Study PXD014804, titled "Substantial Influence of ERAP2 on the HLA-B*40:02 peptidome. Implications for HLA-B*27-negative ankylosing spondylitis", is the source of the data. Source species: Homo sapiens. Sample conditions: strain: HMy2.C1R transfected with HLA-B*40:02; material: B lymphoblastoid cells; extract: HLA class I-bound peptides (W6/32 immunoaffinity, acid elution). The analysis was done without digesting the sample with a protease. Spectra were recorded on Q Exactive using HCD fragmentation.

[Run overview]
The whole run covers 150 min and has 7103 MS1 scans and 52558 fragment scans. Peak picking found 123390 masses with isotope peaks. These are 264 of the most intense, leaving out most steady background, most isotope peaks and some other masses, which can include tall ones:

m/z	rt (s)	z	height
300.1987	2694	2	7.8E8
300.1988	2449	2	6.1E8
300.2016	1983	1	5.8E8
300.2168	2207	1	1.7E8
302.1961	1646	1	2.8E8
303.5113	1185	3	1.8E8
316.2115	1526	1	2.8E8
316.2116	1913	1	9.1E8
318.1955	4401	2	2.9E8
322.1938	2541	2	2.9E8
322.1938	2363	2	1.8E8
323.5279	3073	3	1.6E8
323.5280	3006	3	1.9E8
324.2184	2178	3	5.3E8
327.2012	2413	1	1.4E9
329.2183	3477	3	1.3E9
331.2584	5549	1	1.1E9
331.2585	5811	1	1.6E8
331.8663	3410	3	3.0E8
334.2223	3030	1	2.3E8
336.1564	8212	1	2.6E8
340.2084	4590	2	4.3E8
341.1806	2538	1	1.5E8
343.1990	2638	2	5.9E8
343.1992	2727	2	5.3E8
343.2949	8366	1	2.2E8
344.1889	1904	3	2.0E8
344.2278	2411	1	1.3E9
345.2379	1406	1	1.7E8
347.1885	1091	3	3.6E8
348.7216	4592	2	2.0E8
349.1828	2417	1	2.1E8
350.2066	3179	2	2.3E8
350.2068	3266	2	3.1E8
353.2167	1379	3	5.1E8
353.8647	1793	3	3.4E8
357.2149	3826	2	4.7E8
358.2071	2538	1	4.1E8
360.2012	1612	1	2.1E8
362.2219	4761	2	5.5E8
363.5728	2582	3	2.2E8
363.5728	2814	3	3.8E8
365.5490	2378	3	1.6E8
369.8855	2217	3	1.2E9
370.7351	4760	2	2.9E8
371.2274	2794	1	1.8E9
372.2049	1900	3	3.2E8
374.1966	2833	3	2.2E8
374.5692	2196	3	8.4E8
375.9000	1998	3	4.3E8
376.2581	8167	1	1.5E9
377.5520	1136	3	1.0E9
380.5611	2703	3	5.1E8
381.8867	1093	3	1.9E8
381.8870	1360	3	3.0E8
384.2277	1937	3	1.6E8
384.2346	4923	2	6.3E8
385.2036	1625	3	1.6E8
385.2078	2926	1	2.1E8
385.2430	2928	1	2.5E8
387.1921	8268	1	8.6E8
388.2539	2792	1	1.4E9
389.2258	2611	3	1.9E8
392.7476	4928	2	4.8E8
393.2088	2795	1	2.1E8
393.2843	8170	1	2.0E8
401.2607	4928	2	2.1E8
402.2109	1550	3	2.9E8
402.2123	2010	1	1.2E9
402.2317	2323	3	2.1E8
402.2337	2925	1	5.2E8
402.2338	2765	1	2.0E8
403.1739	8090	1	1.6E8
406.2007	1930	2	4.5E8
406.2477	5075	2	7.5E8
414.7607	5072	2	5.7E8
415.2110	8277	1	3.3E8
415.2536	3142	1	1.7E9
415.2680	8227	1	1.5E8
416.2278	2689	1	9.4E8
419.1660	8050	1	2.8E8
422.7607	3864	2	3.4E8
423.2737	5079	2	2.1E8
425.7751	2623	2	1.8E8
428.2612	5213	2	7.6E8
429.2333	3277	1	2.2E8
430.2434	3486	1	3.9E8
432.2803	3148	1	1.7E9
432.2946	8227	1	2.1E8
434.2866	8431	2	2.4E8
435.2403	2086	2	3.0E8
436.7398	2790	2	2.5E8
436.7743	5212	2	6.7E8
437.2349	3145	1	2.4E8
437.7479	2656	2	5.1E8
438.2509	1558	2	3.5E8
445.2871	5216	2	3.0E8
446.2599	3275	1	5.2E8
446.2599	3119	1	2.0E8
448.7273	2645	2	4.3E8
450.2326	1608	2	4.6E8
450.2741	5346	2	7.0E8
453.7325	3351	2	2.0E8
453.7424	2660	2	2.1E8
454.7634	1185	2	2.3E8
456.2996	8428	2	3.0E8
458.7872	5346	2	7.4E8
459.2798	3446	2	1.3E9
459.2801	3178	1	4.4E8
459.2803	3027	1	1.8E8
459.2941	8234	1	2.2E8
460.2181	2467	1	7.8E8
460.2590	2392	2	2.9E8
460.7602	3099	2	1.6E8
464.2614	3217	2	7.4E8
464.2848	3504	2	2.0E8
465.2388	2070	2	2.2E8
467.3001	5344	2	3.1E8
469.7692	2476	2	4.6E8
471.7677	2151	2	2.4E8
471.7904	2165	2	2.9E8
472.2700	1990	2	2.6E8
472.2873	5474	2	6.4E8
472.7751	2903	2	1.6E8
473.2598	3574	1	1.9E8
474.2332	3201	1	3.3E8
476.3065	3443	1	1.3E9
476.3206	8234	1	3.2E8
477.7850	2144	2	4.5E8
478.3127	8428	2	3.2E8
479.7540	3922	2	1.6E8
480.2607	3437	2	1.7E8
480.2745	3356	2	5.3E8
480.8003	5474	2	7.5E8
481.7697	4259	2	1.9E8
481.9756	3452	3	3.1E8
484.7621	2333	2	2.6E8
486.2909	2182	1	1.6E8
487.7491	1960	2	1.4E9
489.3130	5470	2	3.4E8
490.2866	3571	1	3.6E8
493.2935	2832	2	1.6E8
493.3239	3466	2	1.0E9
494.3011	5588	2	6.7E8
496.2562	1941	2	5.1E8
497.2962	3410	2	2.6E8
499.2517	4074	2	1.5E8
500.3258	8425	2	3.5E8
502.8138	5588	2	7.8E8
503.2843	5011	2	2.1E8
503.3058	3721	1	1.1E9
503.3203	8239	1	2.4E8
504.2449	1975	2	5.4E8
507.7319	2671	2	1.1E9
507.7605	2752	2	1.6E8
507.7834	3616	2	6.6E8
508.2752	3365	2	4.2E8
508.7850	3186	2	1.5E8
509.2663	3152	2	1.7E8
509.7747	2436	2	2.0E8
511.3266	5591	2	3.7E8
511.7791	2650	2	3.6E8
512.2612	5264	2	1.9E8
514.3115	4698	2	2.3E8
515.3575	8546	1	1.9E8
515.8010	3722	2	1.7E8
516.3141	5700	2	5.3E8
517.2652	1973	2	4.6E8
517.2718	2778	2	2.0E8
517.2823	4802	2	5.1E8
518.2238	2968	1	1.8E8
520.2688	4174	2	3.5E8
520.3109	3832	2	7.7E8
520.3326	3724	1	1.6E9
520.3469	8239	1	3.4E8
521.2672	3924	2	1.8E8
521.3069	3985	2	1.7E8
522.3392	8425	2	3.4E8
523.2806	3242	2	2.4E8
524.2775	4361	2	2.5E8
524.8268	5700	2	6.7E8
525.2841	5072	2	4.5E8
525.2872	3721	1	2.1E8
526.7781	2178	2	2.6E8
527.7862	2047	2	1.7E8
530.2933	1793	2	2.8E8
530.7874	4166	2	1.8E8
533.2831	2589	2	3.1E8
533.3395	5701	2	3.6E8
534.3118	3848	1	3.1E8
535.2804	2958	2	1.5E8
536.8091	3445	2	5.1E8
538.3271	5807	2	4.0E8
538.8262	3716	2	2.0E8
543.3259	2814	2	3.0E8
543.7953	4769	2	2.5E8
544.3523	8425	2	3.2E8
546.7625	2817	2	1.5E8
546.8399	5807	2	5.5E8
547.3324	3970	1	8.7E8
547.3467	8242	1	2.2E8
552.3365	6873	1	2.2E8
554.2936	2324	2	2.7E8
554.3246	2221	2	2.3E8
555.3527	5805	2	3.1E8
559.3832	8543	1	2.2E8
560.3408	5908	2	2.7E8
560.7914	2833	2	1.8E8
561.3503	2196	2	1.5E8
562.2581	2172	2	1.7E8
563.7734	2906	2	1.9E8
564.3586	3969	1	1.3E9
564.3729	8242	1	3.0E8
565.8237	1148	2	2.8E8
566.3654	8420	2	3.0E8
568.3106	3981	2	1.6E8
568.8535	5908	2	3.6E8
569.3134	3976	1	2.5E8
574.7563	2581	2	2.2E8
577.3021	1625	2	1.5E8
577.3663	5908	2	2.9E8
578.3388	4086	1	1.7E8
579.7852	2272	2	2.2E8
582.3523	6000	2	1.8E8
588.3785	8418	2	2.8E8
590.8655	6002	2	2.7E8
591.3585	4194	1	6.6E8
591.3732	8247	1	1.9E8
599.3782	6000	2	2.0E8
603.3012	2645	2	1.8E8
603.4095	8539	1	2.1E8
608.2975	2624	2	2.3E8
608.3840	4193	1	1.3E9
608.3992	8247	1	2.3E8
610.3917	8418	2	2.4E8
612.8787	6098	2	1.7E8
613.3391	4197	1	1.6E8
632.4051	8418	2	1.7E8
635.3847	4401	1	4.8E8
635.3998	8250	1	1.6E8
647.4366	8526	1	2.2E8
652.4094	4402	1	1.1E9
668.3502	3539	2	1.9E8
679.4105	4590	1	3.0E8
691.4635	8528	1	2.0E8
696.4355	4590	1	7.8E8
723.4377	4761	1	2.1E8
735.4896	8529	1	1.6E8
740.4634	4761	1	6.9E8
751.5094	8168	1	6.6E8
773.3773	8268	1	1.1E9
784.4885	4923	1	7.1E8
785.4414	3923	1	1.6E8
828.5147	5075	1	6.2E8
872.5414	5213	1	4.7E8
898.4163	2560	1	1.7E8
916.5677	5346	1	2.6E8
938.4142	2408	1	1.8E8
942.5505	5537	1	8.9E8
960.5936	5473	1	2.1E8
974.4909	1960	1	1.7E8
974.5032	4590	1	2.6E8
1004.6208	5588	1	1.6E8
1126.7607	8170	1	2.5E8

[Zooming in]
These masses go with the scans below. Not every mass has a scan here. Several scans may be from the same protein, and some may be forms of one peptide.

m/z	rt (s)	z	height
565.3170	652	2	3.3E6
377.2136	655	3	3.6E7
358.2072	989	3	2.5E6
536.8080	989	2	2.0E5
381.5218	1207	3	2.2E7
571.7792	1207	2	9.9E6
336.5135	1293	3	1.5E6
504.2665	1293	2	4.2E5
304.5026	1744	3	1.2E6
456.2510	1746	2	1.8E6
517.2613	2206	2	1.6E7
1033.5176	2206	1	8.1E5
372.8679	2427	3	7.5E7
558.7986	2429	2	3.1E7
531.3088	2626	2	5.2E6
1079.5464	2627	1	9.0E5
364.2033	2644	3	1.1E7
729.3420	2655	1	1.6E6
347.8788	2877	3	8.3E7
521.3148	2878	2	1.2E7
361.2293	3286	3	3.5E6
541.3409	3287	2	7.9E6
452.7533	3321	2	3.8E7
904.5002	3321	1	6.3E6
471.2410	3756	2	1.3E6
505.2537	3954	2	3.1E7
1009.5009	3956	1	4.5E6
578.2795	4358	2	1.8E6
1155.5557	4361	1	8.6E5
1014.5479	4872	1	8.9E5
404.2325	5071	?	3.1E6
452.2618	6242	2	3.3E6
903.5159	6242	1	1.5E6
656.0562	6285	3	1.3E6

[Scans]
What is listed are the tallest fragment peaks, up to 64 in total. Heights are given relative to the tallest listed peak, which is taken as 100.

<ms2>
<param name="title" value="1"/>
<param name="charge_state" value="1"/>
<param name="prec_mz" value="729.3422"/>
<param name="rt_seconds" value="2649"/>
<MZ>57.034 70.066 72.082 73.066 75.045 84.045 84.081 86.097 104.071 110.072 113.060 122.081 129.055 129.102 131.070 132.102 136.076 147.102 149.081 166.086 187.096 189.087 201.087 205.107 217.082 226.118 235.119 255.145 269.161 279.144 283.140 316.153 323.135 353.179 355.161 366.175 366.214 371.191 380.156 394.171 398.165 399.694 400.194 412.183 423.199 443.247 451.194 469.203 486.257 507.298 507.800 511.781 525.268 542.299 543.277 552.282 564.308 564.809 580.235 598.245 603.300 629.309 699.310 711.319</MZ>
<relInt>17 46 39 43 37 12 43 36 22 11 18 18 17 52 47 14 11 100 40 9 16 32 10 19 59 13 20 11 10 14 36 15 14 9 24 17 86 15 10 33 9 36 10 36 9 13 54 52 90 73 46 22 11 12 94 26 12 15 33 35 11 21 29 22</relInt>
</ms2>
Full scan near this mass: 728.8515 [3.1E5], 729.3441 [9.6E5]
Interpreted peaks: 543.277 = y6; 486.257 = y5; 451.194 = b6-18; 469.203 = b6; 70.066 = imm P; 283.140 = int(GPGA); 86.097 = imm L/I; 598.245 = b7; 580.235 = b7-18; 355.161 = int(PGAE); 371.191 = y4-18; 132.102 = y1; 323.135 = b4-18; 226.118 = int(PGA); 84.045 = imm E-18; 525.268 = y6-18; 380.156 = b5-18; 398.165 = b5
Call: GEGPGAEL (high)
From: Prolyl 3-hydroxylase 2 (P3H2, Q8IVL5)

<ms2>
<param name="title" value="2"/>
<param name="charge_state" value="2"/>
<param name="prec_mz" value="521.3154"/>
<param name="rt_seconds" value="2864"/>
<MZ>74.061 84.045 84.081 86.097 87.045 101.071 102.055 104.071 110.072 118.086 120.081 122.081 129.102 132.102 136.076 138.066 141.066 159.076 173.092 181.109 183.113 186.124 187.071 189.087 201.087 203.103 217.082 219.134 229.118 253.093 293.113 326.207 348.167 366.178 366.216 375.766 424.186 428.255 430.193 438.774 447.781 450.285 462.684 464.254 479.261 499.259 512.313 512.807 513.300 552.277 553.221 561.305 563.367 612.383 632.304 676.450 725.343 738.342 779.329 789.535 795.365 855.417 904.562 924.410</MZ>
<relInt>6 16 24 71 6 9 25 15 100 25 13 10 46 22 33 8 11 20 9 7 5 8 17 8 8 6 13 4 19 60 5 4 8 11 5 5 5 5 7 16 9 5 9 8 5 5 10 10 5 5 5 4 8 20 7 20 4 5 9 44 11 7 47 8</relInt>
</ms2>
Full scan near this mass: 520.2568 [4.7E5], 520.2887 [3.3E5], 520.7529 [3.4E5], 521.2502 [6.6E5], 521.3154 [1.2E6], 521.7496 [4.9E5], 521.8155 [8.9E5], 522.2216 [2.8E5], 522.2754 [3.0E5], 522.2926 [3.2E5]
Interpreted peaks: 110.072 = imm H; 86.097 = imm L/I; 253.093 = b2; 904.562 = y7; 789.535 = y6; 84.081 = imm K-17; 676.450 = y5; 229.118 = int(DI); 438.774 = b7(2+); 120.081 = imm F; 366.178 = b3; 512.313 = precursor-18(2+); 563.367 = y4; 348.167 = b3-18; 450.285 = y3; 479.261 = b4; 366.216 = b6-17(2+)
Call: HDILIRKF (high)
From: Programmed cell death protein 6 (PDCD6, O75340)

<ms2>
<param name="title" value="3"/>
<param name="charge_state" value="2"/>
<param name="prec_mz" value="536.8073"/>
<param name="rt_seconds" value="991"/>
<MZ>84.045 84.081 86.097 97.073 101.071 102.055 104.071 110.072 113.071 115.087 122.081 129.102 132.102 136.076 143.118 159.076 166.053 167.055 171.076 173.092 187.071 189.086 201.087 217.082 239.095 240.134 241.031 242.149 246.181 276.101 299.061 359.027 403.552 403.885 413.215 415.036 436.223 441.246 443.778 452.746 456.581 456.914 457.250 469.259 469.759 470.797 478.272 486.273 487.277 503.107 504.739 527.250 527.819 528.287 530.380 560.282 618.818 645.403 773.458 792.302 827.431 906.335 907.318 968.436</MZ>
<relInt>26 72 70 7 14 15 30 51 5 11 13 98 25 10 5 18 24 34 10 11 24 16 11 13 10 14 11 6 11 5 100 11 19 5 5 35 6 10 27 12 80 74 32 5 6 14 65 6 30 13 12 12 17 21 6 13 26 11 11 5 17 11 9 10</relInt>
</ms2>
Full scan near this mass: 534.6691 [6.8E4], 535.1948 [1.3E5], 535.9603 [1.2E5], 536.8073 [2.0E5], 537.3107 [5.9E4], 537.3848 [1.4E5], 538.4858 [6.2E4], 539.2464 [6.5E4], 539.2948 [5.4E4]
Interpreted peaks: 84.081 = imm K-17; 86.097 = imm L/I; 478.272 = b8(2+); 443.778 = y7(2+); 84.045 = imm E-18; 187.071 = b2; 528.287 = precursor-17(2+); 159.076 = a2; 827.431 = b7; 102.055 = imm E; 101.071 = imm Q; 246.181 = y2; 645.403 = y5; 773.458 = y6; 469.759 = b8-17(2+); 530.380 = y4; 469.259 = b8-18(2+)
Call: GELQDRKKV (high)
From: Histone-lysine N-methyltransferase SETD2 (SETD2, Q9BYW2)

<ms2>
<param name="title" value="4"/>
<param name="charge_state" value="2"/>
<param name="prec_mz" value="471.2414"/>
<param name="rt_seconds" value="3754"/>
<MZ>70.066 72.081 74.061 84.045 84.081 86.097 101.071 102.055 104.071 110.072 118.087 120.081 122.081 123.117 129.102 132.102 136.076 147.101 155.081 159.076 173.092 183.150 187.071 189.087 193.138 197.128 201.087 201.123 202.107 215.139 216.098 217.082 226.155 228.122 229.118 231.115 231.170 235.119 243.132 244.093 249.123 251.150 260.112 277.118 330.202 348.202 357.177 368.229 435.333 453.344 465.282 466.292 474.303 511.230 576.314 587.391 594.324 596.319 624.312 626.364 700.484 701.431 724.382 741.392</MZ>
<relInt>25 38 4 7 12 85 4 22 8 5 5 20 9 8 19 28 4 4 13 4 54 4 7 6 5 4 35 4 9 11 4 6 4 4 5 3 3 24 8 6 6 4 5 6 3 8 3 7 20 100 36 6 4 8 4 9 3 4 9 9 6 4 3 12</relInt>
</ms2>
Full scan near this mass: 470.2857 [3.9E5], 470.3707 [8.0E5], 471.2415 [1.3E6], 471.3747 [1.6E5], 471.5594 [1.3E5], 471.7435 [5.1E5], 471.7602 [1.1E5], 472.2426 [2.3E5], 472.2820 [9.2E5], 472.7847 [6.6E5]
Interpreted peaks: 86.097 = imm L/I; 173.092 = a2; 72.081 = imm V; 465.282 = y4; 201.087 = b2; 70.066 = imm P; 235.119 = int(PH); 102.055 = imm E; 120.081 = imm F; 741.392 = y6; 348.202 = int(PHI); 511.230 = int(FEPH); 368.229 = y3; 84.045 = imm E-18; 277.118 = int(EF); 249.123 = int(EF-28); 110.072 = imm H; 118.087 = y1; 576.314 = y5-18; 251.150 = int(HI); 231.170 = y2; 594.324 = y5
Call: AEFEPHIV (high)
From: Surfeit locus protein 2 (SURF2, Q15527)

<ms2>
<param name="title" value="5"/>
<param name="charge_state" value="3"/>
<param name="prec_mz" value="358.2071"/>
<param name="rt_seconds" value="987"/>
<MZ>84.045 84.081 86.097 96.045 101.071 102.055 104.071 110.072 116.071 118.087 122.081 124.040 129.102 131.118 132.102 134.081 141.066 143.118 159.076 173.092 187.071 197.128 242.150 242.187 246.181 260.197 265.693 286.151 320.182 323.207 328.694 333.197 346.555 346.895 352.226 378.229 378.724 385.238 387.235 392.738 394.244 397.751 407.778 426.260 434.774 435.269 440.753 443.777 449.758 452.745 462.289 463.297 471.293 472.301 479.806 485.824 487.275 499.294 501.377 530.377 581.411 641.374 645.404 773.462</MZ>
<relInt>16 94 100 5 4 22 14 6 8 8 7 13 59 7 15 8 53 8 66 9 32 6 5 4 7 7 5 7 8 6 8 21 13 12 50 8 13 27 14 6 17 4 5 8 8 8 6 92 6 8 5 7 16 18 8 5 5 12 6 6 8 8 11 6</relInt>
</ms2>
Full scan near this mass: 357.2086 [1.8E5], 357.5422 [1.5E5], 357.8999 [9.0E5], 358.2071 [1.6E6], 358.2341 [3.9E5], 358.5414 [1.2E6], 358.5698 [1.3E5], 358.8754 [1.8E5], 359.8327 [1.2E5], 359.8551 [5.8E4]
Same neutral mass as scan 3, in a different charge state and at about the same time. Recurring here: scan 3's b2, y2, y4, y5, y6 and y7(2+).
Interpreted peaks: 86.097 = imm L/I; 84.081 = imm K-17; 443.777 = y7(2+); 159.076 = a2; 187.071 = b2; 102.055 = imm E; 84.045 = imm E-18; 387.235 = y6(2+); 378.724 = y6-17(2+); 499.294 = y8-18(2+); 645.404 = y5; 118.087 = y1; 435.269 = y7-17(2+); 434.774 = y7-18(2+); 378.229 = y6-18(2+); 246.181 = y2; 530.377 = y4; 773.462 = y6; 323.207 = y5(2+); 265.693 = y4(2+); 101.071 = imm Q
Call: GELQDRKKV (high)
From: Histone-lysine N-methyltransferase SETD2 (SETD2, Q9BYW2)

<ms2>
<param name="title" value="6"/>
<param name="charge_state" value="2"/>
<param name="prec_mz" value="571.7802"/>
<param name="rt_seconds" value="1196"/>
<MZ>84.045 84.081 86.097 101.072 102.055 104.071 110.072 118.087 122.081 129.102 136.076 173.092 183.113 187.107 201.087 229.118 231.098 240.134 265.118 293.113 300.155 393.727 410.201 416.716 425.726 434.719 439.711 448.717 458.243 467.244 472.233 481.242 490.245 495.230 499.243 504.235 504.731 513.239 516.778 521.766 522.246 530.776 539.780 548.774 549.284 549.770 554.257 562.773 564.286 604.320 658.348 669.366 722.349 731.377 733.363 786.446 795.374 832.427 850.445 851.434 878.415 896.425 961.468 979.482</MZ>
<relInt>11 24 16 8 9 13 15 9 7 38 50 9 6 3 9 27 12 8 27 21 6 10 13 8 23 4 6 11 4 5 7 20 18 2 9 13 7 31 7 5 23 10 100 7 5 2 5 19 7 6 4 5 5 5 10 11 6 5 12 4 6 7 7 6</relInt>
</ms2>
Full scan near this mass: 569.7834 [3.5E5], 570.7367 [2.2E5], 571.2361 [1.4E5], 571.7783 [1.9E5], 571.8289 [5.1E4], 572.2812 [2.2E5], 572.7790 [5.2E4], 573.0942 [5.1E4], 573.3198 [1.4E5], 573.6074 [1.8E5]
Interpreted peaks: 539.780 = precursor-64(2+); 136.076 = imm Y; 513.239 = b8(2+); 265.118 = a2; 229.118 = y2-18; 84.081 = imm K-17; 425.726 = y7(2+); 293.113 = b2; 481.242 = y8-18(2+); 562.773 = precursor-18(2+); 490.245 = y8(2+); 504.235 = b8-18(2+); 231.098 = int(TE); 850.445 = y7; 448.717 = b7(2+); 84.045 = imm E-18; 786.446 = y7-64; 393.727 = y7-64(2+); 173.092 = int(AT); 102.055 = imm E; 118.087 = y1; 416.716 = y7-18(2+); 896.425 = b7; 961.468 = y8-18; 504.731 = b8-17(2+); 979.482 = y8; 878.415 = b7-18; 439.711 = b7-18(2+); 795.374 = b6; 722.349 = y6; 832.427 = y7-18; 658.348 = y6-64
Call: YEKRM[Oxidation]ATEV (high)
From: Small ribosomal subunit protein eS6 (RPS6, P62753)

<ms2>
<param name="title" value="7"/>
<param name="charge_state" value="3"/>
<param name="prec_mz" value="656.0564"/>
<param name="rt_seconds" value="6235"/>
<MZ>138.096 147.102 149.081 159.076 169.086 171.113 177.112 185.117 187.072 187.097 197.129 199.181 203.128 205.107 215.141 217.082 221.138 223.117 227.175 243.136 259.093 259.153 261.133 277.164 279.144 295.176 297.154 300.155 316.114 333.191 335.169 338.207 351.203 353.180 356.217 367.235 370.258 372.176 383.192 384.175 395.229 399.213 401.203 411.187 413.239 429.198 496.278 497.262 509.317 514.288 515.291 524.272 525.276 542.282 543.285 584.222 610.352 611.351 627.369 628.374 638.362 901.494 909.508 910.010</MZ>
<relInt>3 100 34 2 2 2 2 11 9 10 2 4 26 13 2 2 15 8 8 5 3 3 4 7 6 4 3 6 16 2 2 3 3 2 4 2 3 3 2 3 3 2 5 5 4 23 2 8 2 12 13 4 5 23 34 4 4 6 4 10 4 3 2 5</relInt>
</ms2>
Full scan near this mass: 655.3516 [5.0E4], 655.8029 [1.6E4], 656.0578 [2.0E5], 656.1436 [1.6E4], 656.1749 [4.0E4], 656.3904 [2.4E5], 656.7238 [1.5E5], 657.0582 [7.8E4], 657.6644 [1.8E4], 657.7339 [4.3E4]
Interpreted peaks: no assignments
Call: unidentified

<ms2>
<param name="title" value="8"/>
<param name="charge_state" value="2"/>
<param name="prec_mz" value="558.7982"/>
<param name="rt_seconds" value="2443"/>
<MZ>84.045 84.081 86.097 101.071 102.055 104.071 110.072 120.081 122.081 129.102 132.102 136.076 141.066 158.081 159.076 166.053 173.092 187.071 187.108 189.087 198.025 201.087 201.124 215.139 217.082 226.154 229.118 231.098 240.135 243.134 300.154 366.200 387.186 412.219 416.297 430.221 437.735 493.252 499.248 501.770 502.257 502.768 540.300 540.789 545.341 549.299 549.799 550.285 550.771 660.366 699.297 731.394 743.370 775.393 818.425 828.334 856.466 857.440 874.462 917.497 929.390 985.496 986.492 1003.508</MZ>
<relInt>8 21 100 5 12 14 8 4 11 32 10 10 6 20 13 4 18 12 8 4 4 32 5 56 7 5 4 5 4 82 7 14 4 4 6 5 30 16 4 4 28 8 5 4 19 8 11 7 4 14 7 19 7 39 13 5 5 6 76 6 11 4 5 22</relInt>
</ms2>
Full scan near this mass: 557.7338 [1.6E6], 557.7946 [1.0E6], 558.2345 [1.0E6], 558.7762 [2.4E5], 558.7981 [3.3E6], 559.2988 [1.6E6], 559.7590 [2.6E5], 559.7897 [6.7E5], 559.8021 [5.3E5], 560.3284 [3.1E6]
Interpreted peaks: 86.097 = imm L/I; 243.134 = b2; 874.462 = y7; 215.139 = a2; 775.393 = y6; 437.735 = y7(2+); 502.257 = y8(2+); 1003.508 = y8; 84.081 = imm K-17; 545.341 = y4; 493.252 = b8(2+); 660.366 = y5; 102.055 = imm E; 549.799 = precursor-18(2+); 132.102 = y1; 84.045 = imm E-18; 550.285 = precursor-17(2+); 857.440 = y7-17; 416.297 = y3; 201.124 = int(EV-28); 986.492 = b8 M+1; 985.496 = b8; 229.118 = int(EV)
Call: IEVDDERKL (high)
From: Small ribosomal subunit protein eS6 (RPS6, P62753)

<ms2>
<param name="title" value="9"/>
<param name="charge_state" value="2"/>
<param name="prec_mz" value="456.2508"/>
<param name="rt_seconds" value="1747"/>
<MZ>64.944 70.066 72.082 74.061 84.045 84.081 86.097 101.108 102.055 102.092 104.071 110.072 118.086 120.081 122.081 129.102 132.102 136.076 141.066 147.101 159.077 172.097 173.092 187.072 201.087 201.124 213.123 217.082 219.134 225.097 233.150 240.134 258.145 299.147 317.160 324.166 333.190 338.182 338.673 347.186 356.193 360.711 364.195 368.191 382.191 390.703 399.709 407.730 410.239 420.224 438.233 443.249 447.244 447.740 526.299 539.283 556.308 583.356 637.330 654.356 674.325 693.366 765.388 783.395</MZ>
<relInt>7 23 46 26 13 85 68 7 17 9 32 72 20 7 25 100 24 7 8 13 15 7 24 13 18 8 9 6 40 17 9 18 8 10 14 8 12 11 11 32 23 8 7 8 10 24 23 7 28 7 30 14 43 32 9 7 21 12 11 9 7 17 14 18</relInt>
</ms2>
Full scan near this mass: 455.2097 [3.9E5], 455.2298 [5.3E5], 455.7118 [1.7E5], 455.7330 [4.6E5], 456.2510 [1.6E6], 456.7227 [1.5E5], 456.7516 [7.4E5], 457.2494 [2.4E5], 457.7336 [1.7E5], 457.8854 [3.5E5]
Interpreted peaks: 84.081 = imm K-17; 110.072 = imm H; 86.097 = imm L/I; 447.244 = precursor-18(2+); 219.134 = y2; 447.740 = precursor-17(2+); 347.186 = b6(2+); 390.703 = b7(2+); 132.102 = y1; 356.193 = y3; 556.308 = b5; 783.395 = y7; 240.134 = b2-18; 693.366 = b6; 225.097 = int(HS); 102.055 = imm E; 765.388 = y7-18; 84.045 = imm E-18; 338.673 = b6-17(2+); 338.182 = y3-18; 637.330 = y6-17; 382.191 = b7-17(2+); 654.356 = y6; 526.299 = y5; 258.145 = b2; 201.124 = y2-18; 368.191 = b3-18; 101.108 = a1; 539.283 = b5-17
Call: KEQGIHSL (high)
From: Mitochondrial disaggregase (CLPB, Q9H078)

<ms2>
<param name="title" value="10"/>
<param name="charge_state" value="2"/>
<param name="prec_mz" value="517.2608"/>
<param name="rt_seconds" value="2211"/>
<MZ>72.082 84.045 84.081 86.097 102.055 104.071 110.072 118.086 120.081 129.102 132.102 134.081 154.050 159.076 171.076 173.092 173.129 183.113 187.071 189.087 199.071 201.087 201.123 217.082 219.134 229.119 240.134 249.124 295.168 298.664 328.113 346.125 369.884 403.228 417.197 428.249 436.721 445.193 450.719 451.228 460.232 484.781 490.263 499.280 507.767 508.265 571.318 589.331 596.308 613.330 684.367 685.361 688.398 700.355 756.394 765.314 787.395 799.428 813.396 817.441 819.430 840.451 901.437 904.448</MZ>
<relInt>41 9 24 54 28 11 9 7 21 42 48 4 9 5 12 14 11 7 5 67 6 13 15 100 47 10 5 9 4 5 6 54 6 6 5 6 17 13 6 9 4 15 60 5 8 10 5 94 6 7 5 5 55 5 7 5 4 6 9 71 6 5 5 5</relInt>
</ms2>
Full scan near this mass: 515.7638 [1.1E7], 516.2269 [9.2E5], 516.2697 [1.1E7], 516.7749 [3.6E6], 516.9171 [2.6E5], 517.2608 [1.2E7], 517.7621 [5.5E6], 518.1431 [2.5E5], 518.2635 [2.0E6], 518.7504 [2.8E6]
Interpreted peaks: 217.082 = b2; 589.331 = y5; 817.441 = y7; 189.087 = a2; 490.263 = y4; 688.398 = y6; 346.125 = b3; 72.082 = imm V; 102.055 = imm E; 445.193 = b4; 229.119 = y2-18; 84.045 = imm E-18; 118.086 = y1; 403.228 = y3; 799.428 = y7-18; 199.071 = b2-18; 328.113 = b3-18; 417.197 = a4; 571.318 = y5-18; 787.395 = b7; 295.168 = y5(2+)
Call: SEEVVSREV (high)
From: Prelamin-A/C (LMNA, P02545)

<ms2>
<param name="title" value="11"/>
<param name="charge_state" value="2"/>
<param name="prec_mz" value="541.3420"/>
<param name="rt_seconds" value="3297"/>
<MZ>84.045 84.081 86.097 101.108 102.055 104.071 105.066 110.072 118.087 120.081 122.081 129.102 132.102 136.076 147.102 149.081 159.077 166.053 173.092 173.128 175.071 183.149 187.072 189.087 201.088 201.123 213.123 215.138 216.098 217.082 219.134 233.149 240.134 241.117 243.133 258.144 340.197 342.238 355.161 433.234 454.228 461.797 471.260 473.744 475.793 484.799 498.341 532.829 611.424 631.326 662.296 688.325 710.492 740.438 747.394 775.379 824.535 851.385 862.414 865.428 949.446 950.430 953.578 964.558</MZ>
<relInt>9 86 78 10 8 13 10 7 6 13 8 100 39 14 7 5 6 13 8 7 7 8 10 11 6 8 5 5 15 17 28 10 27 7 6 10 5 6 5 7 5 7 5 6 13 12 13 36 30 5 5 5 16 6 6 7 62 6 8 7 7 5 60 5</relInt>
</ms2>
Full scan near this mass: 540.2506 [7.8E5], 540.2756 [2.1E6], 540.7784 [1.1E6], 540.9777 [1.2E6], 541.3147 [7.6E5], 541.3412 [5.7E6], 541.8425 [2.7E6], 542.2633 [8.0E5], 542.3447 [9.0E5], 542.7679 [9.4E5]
Interpreted peaks: 84.081 = imm K-17; 86.097 = imm L/I; 824.535 = y7; 953.578 = y8; 132.102 = y1; 532.829 = precursor-17(2+); 611.424 = y5; 240.134 = b2-18; 710.492 = y6; 498.341 = y4; 475.793 = b8(2+); 101.108 = a1; 258.144 = b2; 84.045 = imm E-18; 102.055 = imm E; 241.117 = b2-17; 740.438 = b6; 342.238 = y3; 355.161 = b3-17; 471.260 = b4; 454.228 = b4-17
Call: KENVIRPIL (high)
From: Mitochondrial disaggregase (CLPB, Q9H078)

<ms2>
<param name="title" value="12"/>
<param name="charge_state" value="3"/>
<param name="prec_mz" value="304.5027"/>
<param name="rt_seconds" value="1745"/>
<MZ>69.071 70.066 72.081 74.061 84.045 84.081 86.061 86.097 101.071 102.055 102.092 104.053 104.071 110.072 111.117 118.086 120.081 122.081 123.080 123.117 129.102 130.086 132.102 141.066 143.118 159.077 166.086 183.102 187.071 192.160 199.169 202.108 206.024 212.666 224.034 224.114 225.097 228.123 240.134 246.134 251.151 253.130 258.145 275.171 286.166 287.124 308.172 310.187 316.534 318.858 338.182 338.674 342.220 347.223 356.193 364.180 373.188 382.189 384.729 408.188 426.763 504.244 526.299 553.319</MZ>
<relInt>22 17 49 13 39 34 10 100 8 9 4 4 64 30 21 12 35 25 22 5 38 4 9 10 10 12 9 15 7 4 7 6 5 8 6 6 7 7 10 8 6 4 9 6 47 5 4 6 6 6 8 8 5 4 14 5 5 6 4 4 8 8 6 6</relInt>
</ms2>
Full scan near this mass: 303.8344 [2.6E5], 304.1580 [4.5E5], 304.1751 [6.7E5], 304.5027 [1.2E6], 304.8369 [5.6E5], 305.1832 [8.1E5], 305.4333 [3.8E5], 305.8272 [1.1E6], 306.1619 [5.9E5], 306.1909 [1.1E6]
The same neutral mass as scan 9, in a different charge state and at about the same time. Recurring here: scan 9's b2, y1, y3 and y5.
Interpreted peaks: 86.097 = imm L/I; 84.045 = imm E-18; 84.081 = imm K-17; 110.072 = imm H; 356.193 = y3; 240.134 = b2-18; 258.145 = b2; 132.102 = y1; 102.055 = imm E; 338.182 = y3-18; 338.674 = b6-17(2+); 101.071 = imm Q; 382.189 = b7-17(2+); 526.299 = y5; 308.172 = int(GIH)
Call: KEQGIHSL (high)
From: Mitochondrial disaggregase (CLPB, Q9H078)

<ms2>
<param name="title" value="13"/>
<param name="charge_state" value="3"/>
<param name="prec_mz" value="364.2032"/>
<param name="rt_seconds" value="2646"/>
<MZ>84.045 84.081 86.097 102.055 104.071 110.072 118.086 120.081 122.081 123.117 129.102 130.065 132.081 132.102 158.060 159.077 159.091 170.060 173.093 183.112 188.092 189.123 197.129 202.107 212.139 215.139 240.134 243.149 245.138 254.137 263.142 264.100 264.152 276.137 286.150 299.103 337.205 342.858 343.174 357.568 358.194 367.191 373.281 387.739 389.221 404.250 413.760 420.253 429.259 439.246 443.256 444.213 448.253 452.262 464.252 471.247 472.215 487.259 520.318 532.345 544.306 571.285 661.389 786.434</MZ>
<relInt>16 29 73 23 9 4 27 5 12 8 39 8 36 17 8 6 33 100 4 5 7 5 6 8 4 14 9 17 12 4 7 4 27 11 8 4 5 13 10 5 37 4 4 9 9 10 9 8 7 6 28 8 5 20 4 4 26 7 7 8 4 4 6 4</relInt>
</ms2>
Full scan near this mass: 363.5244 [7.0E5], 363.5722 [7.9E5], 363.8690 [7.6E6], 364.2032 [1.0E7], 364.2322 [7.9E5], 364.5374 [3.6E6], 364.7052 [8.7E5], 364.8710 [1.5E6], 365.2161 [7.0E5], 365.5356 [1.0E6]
Interpreted peaks: 86.097 = imm L/I; 358.194 = precursor-18(3+); 84.081 = imm K-17; 472.215 = b4; 102.055 = imm E; 132.102 = y1; 84.045 = imm E-18; 343.174 = b3; 389.221 = int(M[Oxidation]KL); 286.150 = b2; 520.318 = y4; 471.247 = b8-18(2+); 571.285 = b5; 373.281 = y3
Call: REGEVM[Oxidation]KLL (high)
From: Mitochondrial disaggregase (CLPB, Q9H078)

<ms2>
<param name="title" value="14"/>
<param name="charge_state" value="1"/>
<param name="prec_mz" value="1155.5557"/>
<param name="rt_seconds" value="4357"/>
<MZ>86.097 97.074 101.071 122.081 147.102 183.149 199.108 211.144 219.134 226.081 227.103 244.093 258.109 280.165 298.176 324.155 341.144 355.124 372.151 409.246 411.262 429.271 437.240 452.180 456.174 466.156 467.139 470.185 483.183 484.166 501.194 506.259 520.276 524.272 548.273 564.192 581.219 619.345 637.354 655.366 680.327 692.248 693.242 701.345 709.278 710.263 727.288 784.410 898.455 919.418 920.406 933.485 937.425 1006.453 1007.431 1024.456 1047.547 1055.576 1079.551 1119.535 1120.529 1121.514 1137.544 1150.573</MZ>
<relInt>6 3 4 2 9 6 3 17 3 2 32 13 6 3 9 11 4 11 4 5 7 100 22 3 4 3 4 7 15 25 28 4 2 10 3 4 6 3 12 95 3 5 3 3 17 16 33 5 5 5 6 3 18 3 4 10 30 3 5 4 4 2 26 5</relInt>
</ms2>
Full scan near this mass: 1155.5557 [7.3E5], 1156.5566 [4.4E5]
Interpreted peaks: 429.271 = y4; 655.366 = y6; 727.288 = b6; 227.103 = int(EP); 501.194 = b4; 1137.544 = precursor-18; 437.240 = int(PEPL); 937.425 = b8; 709.278 = b6-18; 211.144 = int(PL); 710.263 = b6-17; 244.093 = int(EN); 637.354 = y6-18; 324.155 = int(PEP); 524.272 = int(PEPLS); 1024.456 = b9; 298.176 = int(PLS); 470.185 = int(ENEP); 411.262 = y4-18; 920.406 = b8-17; 183.149 = int(PL-28); 581.219 = b5-17; 86.097 = imm L/I; 258.109 = b2; 784.410 = y7; 898.455 = y8; 919.418 = b8-18; 341.144 = int(NEP); 372.151 = b3; 1007.431 = b9-17; 101.071 = a1; 1006.453 = b9-18; 219.134 = y2; 199.108 = int(EP-28); 280.165 = int(PLS-18); 226.081 = int(EN-18)
Call: QENEPEPLSL (high)
From: SAM domain-containing protein SAMSN-1 (SAMSN1, Q9NSI8)

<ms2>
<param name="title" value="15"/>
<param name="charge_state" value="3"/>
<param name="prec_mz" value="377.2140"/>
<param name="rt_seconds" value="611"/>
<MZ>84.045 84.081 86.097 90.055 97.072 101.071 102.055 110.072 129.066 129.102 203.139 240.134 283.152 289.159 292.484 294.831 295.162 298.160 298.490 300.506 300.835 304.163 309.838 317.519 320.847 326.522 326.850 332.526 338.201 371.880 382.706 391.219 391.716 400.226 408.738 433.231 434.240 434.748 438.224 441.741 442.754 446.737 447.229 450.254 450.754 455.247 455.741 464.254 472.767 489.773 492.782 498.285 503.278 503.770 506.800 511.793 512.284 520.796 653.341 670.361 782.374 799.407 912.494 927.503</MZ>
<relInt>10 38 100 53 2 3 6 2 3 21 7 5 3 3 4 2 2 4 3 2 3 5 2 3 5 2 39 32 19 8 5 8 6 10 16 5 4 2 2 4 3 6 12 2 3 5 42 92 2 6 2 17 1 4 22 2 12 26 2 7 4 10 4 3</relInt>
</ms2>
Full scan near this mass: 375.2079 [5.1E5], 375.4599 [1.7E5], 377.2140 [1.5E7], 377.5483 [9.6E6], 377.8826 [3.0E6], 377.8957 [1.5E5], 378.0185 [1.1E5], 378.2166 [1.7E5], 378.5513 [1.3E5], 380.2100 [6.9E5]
Interpreted peaks: 86.097 = imm L/I; 464.254 = b7(2+); 90.055 = y1; 455.741 = b7-17(2+); 84.081 = imm K-17; 520.796 = b8(2+); 512.284 = b8-17(2+); 84.045 = imm E-18; 400.226 = b6(2+); 391.219 = b6-18(2+); 203.139 = y2; 102.055 = imm E; 391.716 = b6-17(2+); 455.247 = b7-18(2+); 240.134 = b2-18; 101.071 = imm Q; 927.503 = b7; 511.793 = b8-18(2+)
Call: KEKRQEQIA (medium)
From: Small ribosomal subunit protein eS6 (RPS6, P62753), if the peptide is right

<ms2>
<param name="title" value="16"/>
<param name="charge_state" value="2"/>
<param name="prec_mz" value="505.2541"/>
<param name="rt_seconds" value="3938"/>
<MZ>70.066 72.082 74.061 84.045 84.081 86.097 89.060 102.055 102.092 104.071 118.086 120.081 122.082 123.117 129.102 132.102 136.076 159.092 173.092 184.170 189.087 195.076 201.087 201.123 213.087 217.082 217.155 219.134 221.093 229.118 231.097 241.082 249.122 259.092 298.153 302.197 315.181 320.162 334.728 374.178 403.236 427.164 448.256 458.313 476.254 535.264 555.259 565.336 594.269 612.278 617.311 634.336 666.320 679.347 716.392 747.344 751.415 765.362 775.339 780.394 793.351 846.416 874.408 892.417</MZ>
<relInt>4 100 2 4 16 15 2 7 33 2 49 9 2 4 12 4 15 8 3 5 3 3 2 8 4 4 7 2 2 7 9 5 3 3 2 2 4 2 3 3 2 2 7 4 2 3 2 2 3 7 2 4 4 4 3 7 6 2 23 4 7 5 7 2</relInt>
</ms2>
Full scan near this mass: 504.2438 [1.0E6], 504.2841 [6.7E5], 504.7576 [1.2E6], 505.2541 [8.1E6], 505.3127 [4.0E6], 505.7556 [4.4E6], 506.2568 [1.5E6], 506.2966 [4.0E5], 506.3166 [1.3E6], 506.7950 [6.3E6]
Interpreted peaks: 72.082 = imm V; 118.086 = y1; 775.339 = b6-18; 84.081 = imm K-17; 136.076 = imm Y; 231.097 = a2; 159.092 = imm W; 612.278 = b5-18; 217.155 = y2; 102.055 = a1; 793.351 = b6; 448.256 = int(KGYV); 874.408 = b7-18; 751.415 = y6; 241.082 = b2-18; 84.045 = imm E-18; 315.181 = int(WK); 259.092 = b2; 535.264 = int(WKGY); 892.417 = b7; 565.336 = y5; 320.162 = int(GYV); 427.164 = b3-18; 555.259 = b4-18; 221.093 = int(GY)
Call: EEWKGYVV (high)
From: Small ribosomal subunit protein eS6 (RPS6, P62753)

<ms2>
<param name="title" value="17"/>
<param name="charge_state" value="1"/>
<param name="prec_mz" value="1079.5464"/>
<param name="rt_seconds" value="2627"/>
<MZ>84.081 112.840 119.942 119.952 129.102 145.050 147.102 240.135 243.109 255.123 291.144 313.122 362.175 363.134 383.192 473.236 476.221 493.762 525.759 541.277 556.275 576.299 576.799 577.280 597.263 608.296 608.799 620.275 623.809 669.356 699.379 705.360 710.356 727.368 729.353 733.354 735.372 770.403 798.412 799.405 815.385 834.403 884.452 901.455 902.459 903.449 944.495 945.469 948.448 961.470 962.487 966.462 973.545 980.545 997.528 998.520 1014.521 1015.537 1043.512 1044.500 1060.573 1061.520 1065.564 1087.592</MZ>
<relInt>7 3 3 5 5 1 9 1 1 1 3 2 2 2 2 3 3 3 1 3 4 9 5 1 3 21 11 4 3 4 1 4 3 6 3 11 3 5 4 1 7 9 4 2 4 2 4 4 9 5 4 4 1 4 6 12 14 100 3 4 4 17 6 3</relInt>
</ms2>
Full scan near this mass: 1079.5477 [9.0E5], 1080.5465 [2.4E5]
Interpreted peaks: 1015.537 = precursor-64; 733.354 = b6; 948.448 = b8; 834.403 = b7; 84.081 = imm K-17; 770.403 = b7-64; 884.452 = b8-64; 669.356 = b6-64; 620.275 = b5; 556.275 = b5-64; 705.360 = a6; 473.236 = b4; 735.372 = y6
Call: KESQM[Oxidation]LTNL (fairly high)
From: Centromere protein U (CENPU, Q71F23)

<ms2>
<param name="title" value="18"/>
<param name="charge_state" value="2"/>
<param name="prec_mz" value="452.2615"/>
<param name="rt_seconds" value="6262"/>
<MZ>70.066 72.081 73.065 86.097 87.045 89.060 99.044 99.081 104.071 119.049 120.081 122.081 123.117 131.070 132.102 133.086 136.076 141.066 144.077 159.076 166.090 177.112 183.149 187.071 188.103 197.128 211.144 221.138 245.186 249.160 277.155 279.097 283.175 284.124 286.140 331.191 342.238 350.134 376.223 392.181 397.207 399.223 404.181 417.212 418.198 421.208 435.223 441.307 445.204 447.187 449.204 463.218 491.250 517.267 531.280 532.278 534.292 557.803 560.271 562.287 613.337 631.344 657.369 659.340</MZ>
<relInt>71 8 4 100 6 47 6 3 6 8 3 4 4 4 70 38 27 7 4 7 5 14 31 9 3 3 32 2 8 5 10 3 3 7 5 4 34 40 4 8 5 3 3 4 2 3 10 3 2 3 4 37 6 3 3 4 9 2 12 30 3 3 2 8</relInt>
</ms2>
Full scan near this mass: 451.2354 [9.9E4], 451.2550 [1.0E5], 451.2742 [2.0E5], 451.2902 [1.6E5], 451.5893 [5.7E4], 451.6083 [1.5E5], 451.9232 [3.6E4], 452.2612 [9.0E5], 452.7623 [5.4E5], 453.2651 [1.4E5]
Interpreted peaks: 86.097 = imm L/I; 70.066 = imm P; 132.102 = y1; 350.134 = b3; 463.218 = b4; 342.238 = y3; 211.144 = int(PI); 183.149 = int(PI-28); 562.287 = b5; 136.076 = imm Y; 277.155 = int(YL); 435.223 = a4; 534.292 = a5; 187.071 = b2; 72.081 = imm V; 392.181 = int(DYL); 245.186 = y2; 659.340 = b6; 159.076 = a2; 491.250 = int(DYLV); 249.160 = int(YL-28); 376.223 = int(YLV); 279.097 = int(DY); 441.307 = y4; 631.344 = a6; 197.128 = int(VP); 445.204 = b4-18
Call: ADYLVPIL (high)
From: ADP-ribosylation factor-like protein 6-interacting protein 1 (ARL6IP1, Q15041)

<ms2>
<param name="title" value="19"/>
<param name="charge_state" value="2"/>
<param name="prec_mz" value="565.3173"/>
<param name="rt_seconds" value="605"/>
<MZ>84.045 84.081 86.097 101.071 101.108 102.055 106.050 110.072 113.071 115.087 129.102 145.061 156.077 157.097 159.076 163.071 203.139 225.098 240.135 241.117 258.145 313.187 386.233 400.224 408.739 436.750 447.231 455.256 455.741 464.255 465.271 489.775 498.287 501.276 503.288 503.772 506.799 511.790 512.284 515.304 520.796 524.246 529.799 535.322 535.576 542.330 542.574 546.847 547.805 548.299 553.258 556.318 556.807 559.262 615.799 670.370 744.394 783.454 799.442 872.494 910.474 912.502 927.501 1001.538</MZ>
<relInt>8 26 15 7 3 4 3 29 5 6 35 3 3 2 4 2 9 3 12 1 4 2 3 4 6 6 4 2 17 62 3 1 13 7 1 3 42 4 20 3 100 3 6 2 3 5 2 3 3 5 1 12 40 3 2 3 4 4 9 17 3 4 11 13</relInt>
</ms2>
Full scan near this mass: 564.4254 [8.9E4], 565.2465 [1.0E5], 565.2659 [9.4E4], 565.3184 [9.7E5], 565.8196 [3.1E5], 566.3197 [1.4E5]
Interpreted peaks: 520.796 = b8(2+); 464.255 = b7(2+); 556.807 = precursor-17(2+); 84.081 = imm K-17; 512.284 = b8-17(2+); 872.494 = y7; 455.741 = b7-17(2+); 86.097 = imm L/I; 1001.538 = y8; 556.318 = precursor-18(2+); 240.135 = b2-18; 927.501 = b7; 203.139 = y2; 799.442 = b6; 84.045 = imm E-18; 101.071 = imm Q; 501.276 = y8(2+); 436.750 = y7(2+); 511.790 = b8-18(2+); 258.145 = b2; 400.224 = b6(2+); 102.055 = imm E; 744.394 = y6; 101.108 = a1; 910.474 = b7-17; 313.187 = y3-18; 241.117 = b2-17
Call: KEKRQEQIA (fairly high)
From: Small ribosomal subunit protein eS6 (RPS6, P62753)

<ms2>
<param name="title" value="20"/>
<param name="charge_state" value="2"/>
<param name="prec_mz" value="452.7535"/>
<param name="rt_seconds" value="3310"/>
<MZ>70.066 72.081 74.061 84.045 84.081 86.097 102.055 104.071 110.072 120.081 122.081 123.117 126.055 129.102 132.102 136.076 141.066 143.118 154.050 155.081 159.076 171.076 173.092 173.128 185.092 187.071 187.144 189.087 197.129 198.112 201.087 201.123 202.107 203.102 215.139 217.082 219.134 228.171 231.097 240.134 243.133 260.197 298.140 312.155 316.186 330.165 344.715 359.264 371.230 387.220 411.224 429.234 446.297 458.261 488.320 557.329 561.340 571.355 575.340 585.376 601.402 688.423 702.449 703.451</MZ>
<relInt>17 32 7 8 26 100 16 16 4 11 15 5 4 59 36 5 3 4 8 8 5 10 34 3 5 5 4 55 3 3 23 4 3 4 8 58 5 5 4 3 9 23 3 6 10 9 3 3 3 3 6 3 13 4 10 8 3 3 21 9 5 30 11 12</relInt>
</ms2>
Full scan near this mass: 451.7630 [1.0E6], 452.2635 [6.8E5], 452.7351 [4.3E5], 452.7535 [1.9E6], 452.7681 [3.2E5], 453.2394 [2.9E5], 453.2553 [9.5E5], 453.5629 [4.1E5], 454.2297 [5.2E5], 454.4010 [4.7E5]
Interpreted peaks: 86.097 = imm L/I; 217.082 = b2; 189.087 = a2; 132.102 = y1; 72.081 = imm V; 688.423 = y6; 84.081 = imm K-17; 260.197 = y2; 575.340 = y5; 102.055 = imm E; 446.297 = y4; 243.133 = int(EI); 330.165 = b3; 557.329 = y5-18; 84.045 = imm E-18; 215.139 = y4-17(2+); 312.155 = b3-18; 228.171 = int(VK); 344.715 = y6(2+); 429.234 = int(IESV); 359.264 = y3
Call: SEIESVKI (high)
From: Centromere protein U (CENPU, Q71F23)

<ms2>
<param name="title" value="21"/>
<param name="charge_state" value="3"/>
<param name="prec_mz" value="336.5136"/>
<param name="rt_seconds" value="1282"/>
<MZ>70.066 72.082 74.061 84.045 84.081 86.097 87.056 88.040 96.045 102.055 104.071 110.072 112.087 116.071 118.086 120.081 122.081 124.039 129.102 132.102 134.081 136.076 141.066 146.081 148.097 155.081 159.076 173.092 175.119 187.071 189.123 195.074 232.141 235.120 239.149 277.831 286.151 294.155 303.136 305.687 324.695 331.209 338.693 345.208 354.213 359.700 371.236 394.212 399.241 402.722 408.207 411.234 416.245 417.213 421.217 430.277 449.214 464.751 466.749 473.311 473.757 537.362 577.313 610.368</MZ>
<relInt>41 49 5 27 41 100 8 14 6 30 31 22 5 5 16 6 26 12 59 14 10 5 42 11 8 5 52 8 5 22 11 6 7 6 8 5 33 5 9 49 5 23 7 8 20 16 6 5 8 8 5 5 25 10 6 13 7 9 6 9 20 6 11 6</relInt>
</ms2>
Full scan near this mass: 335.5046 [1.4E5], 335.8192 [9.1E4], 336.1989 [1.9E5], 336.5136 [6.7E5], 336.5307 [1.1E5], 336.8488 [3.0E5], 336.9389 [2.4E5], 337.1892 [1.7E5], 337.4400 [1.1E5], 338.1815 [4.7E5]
Interpreted peaks: 159.076 = a2; 72.082 = imm V; 305.687 = y6(2+); 84.081 = imm K-17; 70.066 = imm P; 102.055 = imm E; 84.045 = imm E-18; 110.072 = imm H; 187.071 = b2; 354.213 = y7(2+); 118.086 = y1; 189.123 = y2; 473.311 = y5; 87.056 = imm N; 402.722 = y8-17(2+); 610.368 = y6; 466.749 = y9-18(2+); 411.234 = y8(2+); 294.155 = int(HGV)
Call: GENPHGVKAV (high)
From: Prolyl 3-hydroxylase 2 (P3H2, Q8IVL5)

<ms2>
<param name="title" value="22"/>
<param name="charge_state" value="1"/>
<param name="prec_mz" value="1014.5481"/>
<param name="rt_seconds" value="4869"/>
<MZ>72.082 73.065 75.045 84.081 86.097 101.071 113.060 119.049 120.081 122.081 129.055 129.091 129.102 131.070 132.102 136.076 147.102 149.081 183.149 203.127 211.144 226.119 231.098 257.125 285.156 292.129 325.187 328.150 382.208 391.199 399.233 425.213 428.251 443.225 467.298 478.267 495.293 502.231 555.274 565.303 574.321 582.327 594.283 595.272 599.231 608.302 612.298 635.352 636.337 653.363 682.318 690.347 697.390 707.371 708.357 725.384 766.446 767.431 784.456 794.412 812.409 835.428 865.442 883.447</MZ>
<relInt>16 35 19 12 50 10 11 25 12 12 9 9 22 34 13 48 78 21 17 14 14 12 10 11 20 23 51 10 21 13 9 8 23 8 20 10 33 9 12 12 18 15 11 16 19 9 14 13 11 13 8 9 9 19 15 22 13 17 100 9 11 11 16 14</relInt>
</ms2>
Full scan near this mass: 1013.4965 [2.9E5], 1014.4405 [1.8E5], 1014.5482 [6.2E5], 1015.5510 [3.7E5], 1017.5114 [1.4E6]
Interpreted peaks: 784.456 = y8; 325.187 = int(PIN); 86.097 = imm L/I; 495.293 = int(PINGL); 725.384 = b7; 382.208 = int(PING); 285.156 = int(ING); 707.371 = b7-18; 574.321 = y6; 767.431 = y8-17; 595.272 = b6-17; 865.442 = b9-18; 582.327 = int(PINGLS); 708.357 = b7-17; 883.447 = b9; 612.298 = b6; 766.446 = y8-18; 132.102 = y1; 555.274 = b5; 812.409 = b8; 594.283 = b6-18; 231.098 = b2; 328.150 = b3; 794.412 = b8-18; 697.390 = a7
Call: TEPINGLSAL (high)
From: Ankyrin repeat and EF-hand domain-containing protein 1 (ANKEF1, Q9NU02)

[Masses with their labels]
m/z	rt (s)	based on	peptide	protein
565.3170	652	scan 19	KEKRQEQIA	RPS6
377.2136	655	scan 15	KEKRQEQIA (uncertain)	RPS6, if the peptide is right
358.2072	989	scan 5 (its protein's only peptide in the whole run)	GELQDRKKV	SETD2 (rests on one peptide)
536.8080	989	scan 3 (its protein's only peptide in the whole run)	GELQDRKKV	SETD2 (rests on one peptide)
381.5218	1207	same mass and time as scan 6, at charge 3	YEKRM[Oxidation]ATEV	RPS6
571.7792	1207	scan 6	YEKRM[Oxidation]ATEV	RPS6
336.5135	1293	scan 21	GENPHGVKAV	P3H2
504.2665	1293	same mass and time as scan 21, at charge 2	GENPHGVKAV	P3H2
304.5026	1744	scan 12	KEQGIHSL	CLPB
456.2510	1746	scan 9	KEQGIHSL	CLPB
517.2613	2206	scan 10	SEEVVSREV	LMNA
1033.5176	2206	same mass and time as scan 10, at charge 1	SEEVVSREV	LMNA
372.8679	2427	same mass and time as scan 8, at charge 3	IEVDDERKL	RPS6
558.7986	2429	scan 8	IEVDDERKL	RPS6
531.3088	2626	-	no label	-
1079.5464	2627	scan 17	KESQM[Oxidation]LTNL	CENPU
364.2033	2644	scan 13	REGEVM[Oxidation]KLL	CLPB
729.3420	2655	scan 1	GEGPGAEL	P3H2
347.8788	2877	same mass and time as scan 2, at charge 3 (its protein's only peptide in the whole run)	HDILIRKF	PDCD6 (rests on one peptide)
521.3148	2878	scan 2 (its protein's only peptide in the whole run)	HDILIRKF	PDCD6 (rests on one peptide)
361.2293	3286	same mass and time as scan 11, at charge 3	KENVIRPIL	CLPB
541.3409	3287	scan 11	KENVIRPIL	CLPB
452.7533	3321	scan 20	SEIESVKI	CENPU
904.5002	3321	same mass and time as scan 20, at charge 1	SEIESVKI	CENPU
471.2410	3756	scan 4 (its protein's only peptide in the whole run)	AEFEPHIV	SURF2 (rests on one peptide)
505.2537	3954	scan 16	EEWKGYVV	RPS6
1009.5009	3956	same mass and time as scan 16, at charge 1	EEWKGYVV	RPS6
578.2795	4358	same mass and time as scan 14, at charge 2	QENEPEPLSL	SAMSN1
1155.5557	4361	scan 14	QENEPEPLSL	SAMSN1
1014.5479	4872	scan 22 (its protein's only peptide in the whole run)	TEPINGLSAL	ANKEF1 (rests on one peptide)
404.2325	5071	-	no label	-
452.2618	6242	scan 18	ADYLVPIL	ARL6IP1
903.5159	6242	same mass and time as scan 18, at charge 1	ADYLVPIL	ARL6IP1
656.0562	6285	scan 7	no label	-

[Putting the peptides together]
- Scans 1 and 21: 2 peptides of Prolyl 3-hydroxylase 2 (P3H2, Q8IVL5). These scans cover residues 100-107 and 648-657 of its 708 residues.
- Scans 6, 8, 16 and 19: 4 peptides of Small ribosomal subunit protein eS6 (RPS6, P62753). These scans cover residues 16-24, 28-36, 43-50 and 221-229 of its 249 residues. Scan 15 may belong here too.
- Scans 9, 11, 12 and 13: 3 peptides of Mitochondrial disaggregase (CLPB, Q9H078). These scans cover residues 207-214, 307-315 and 541-549 of its 707 residues.
- Scans 17 and 20: 2 peptides of Centromere protein U (CENPU, Q71F23). These scans cover residues 116-123 and 294-302 of its 418 residues.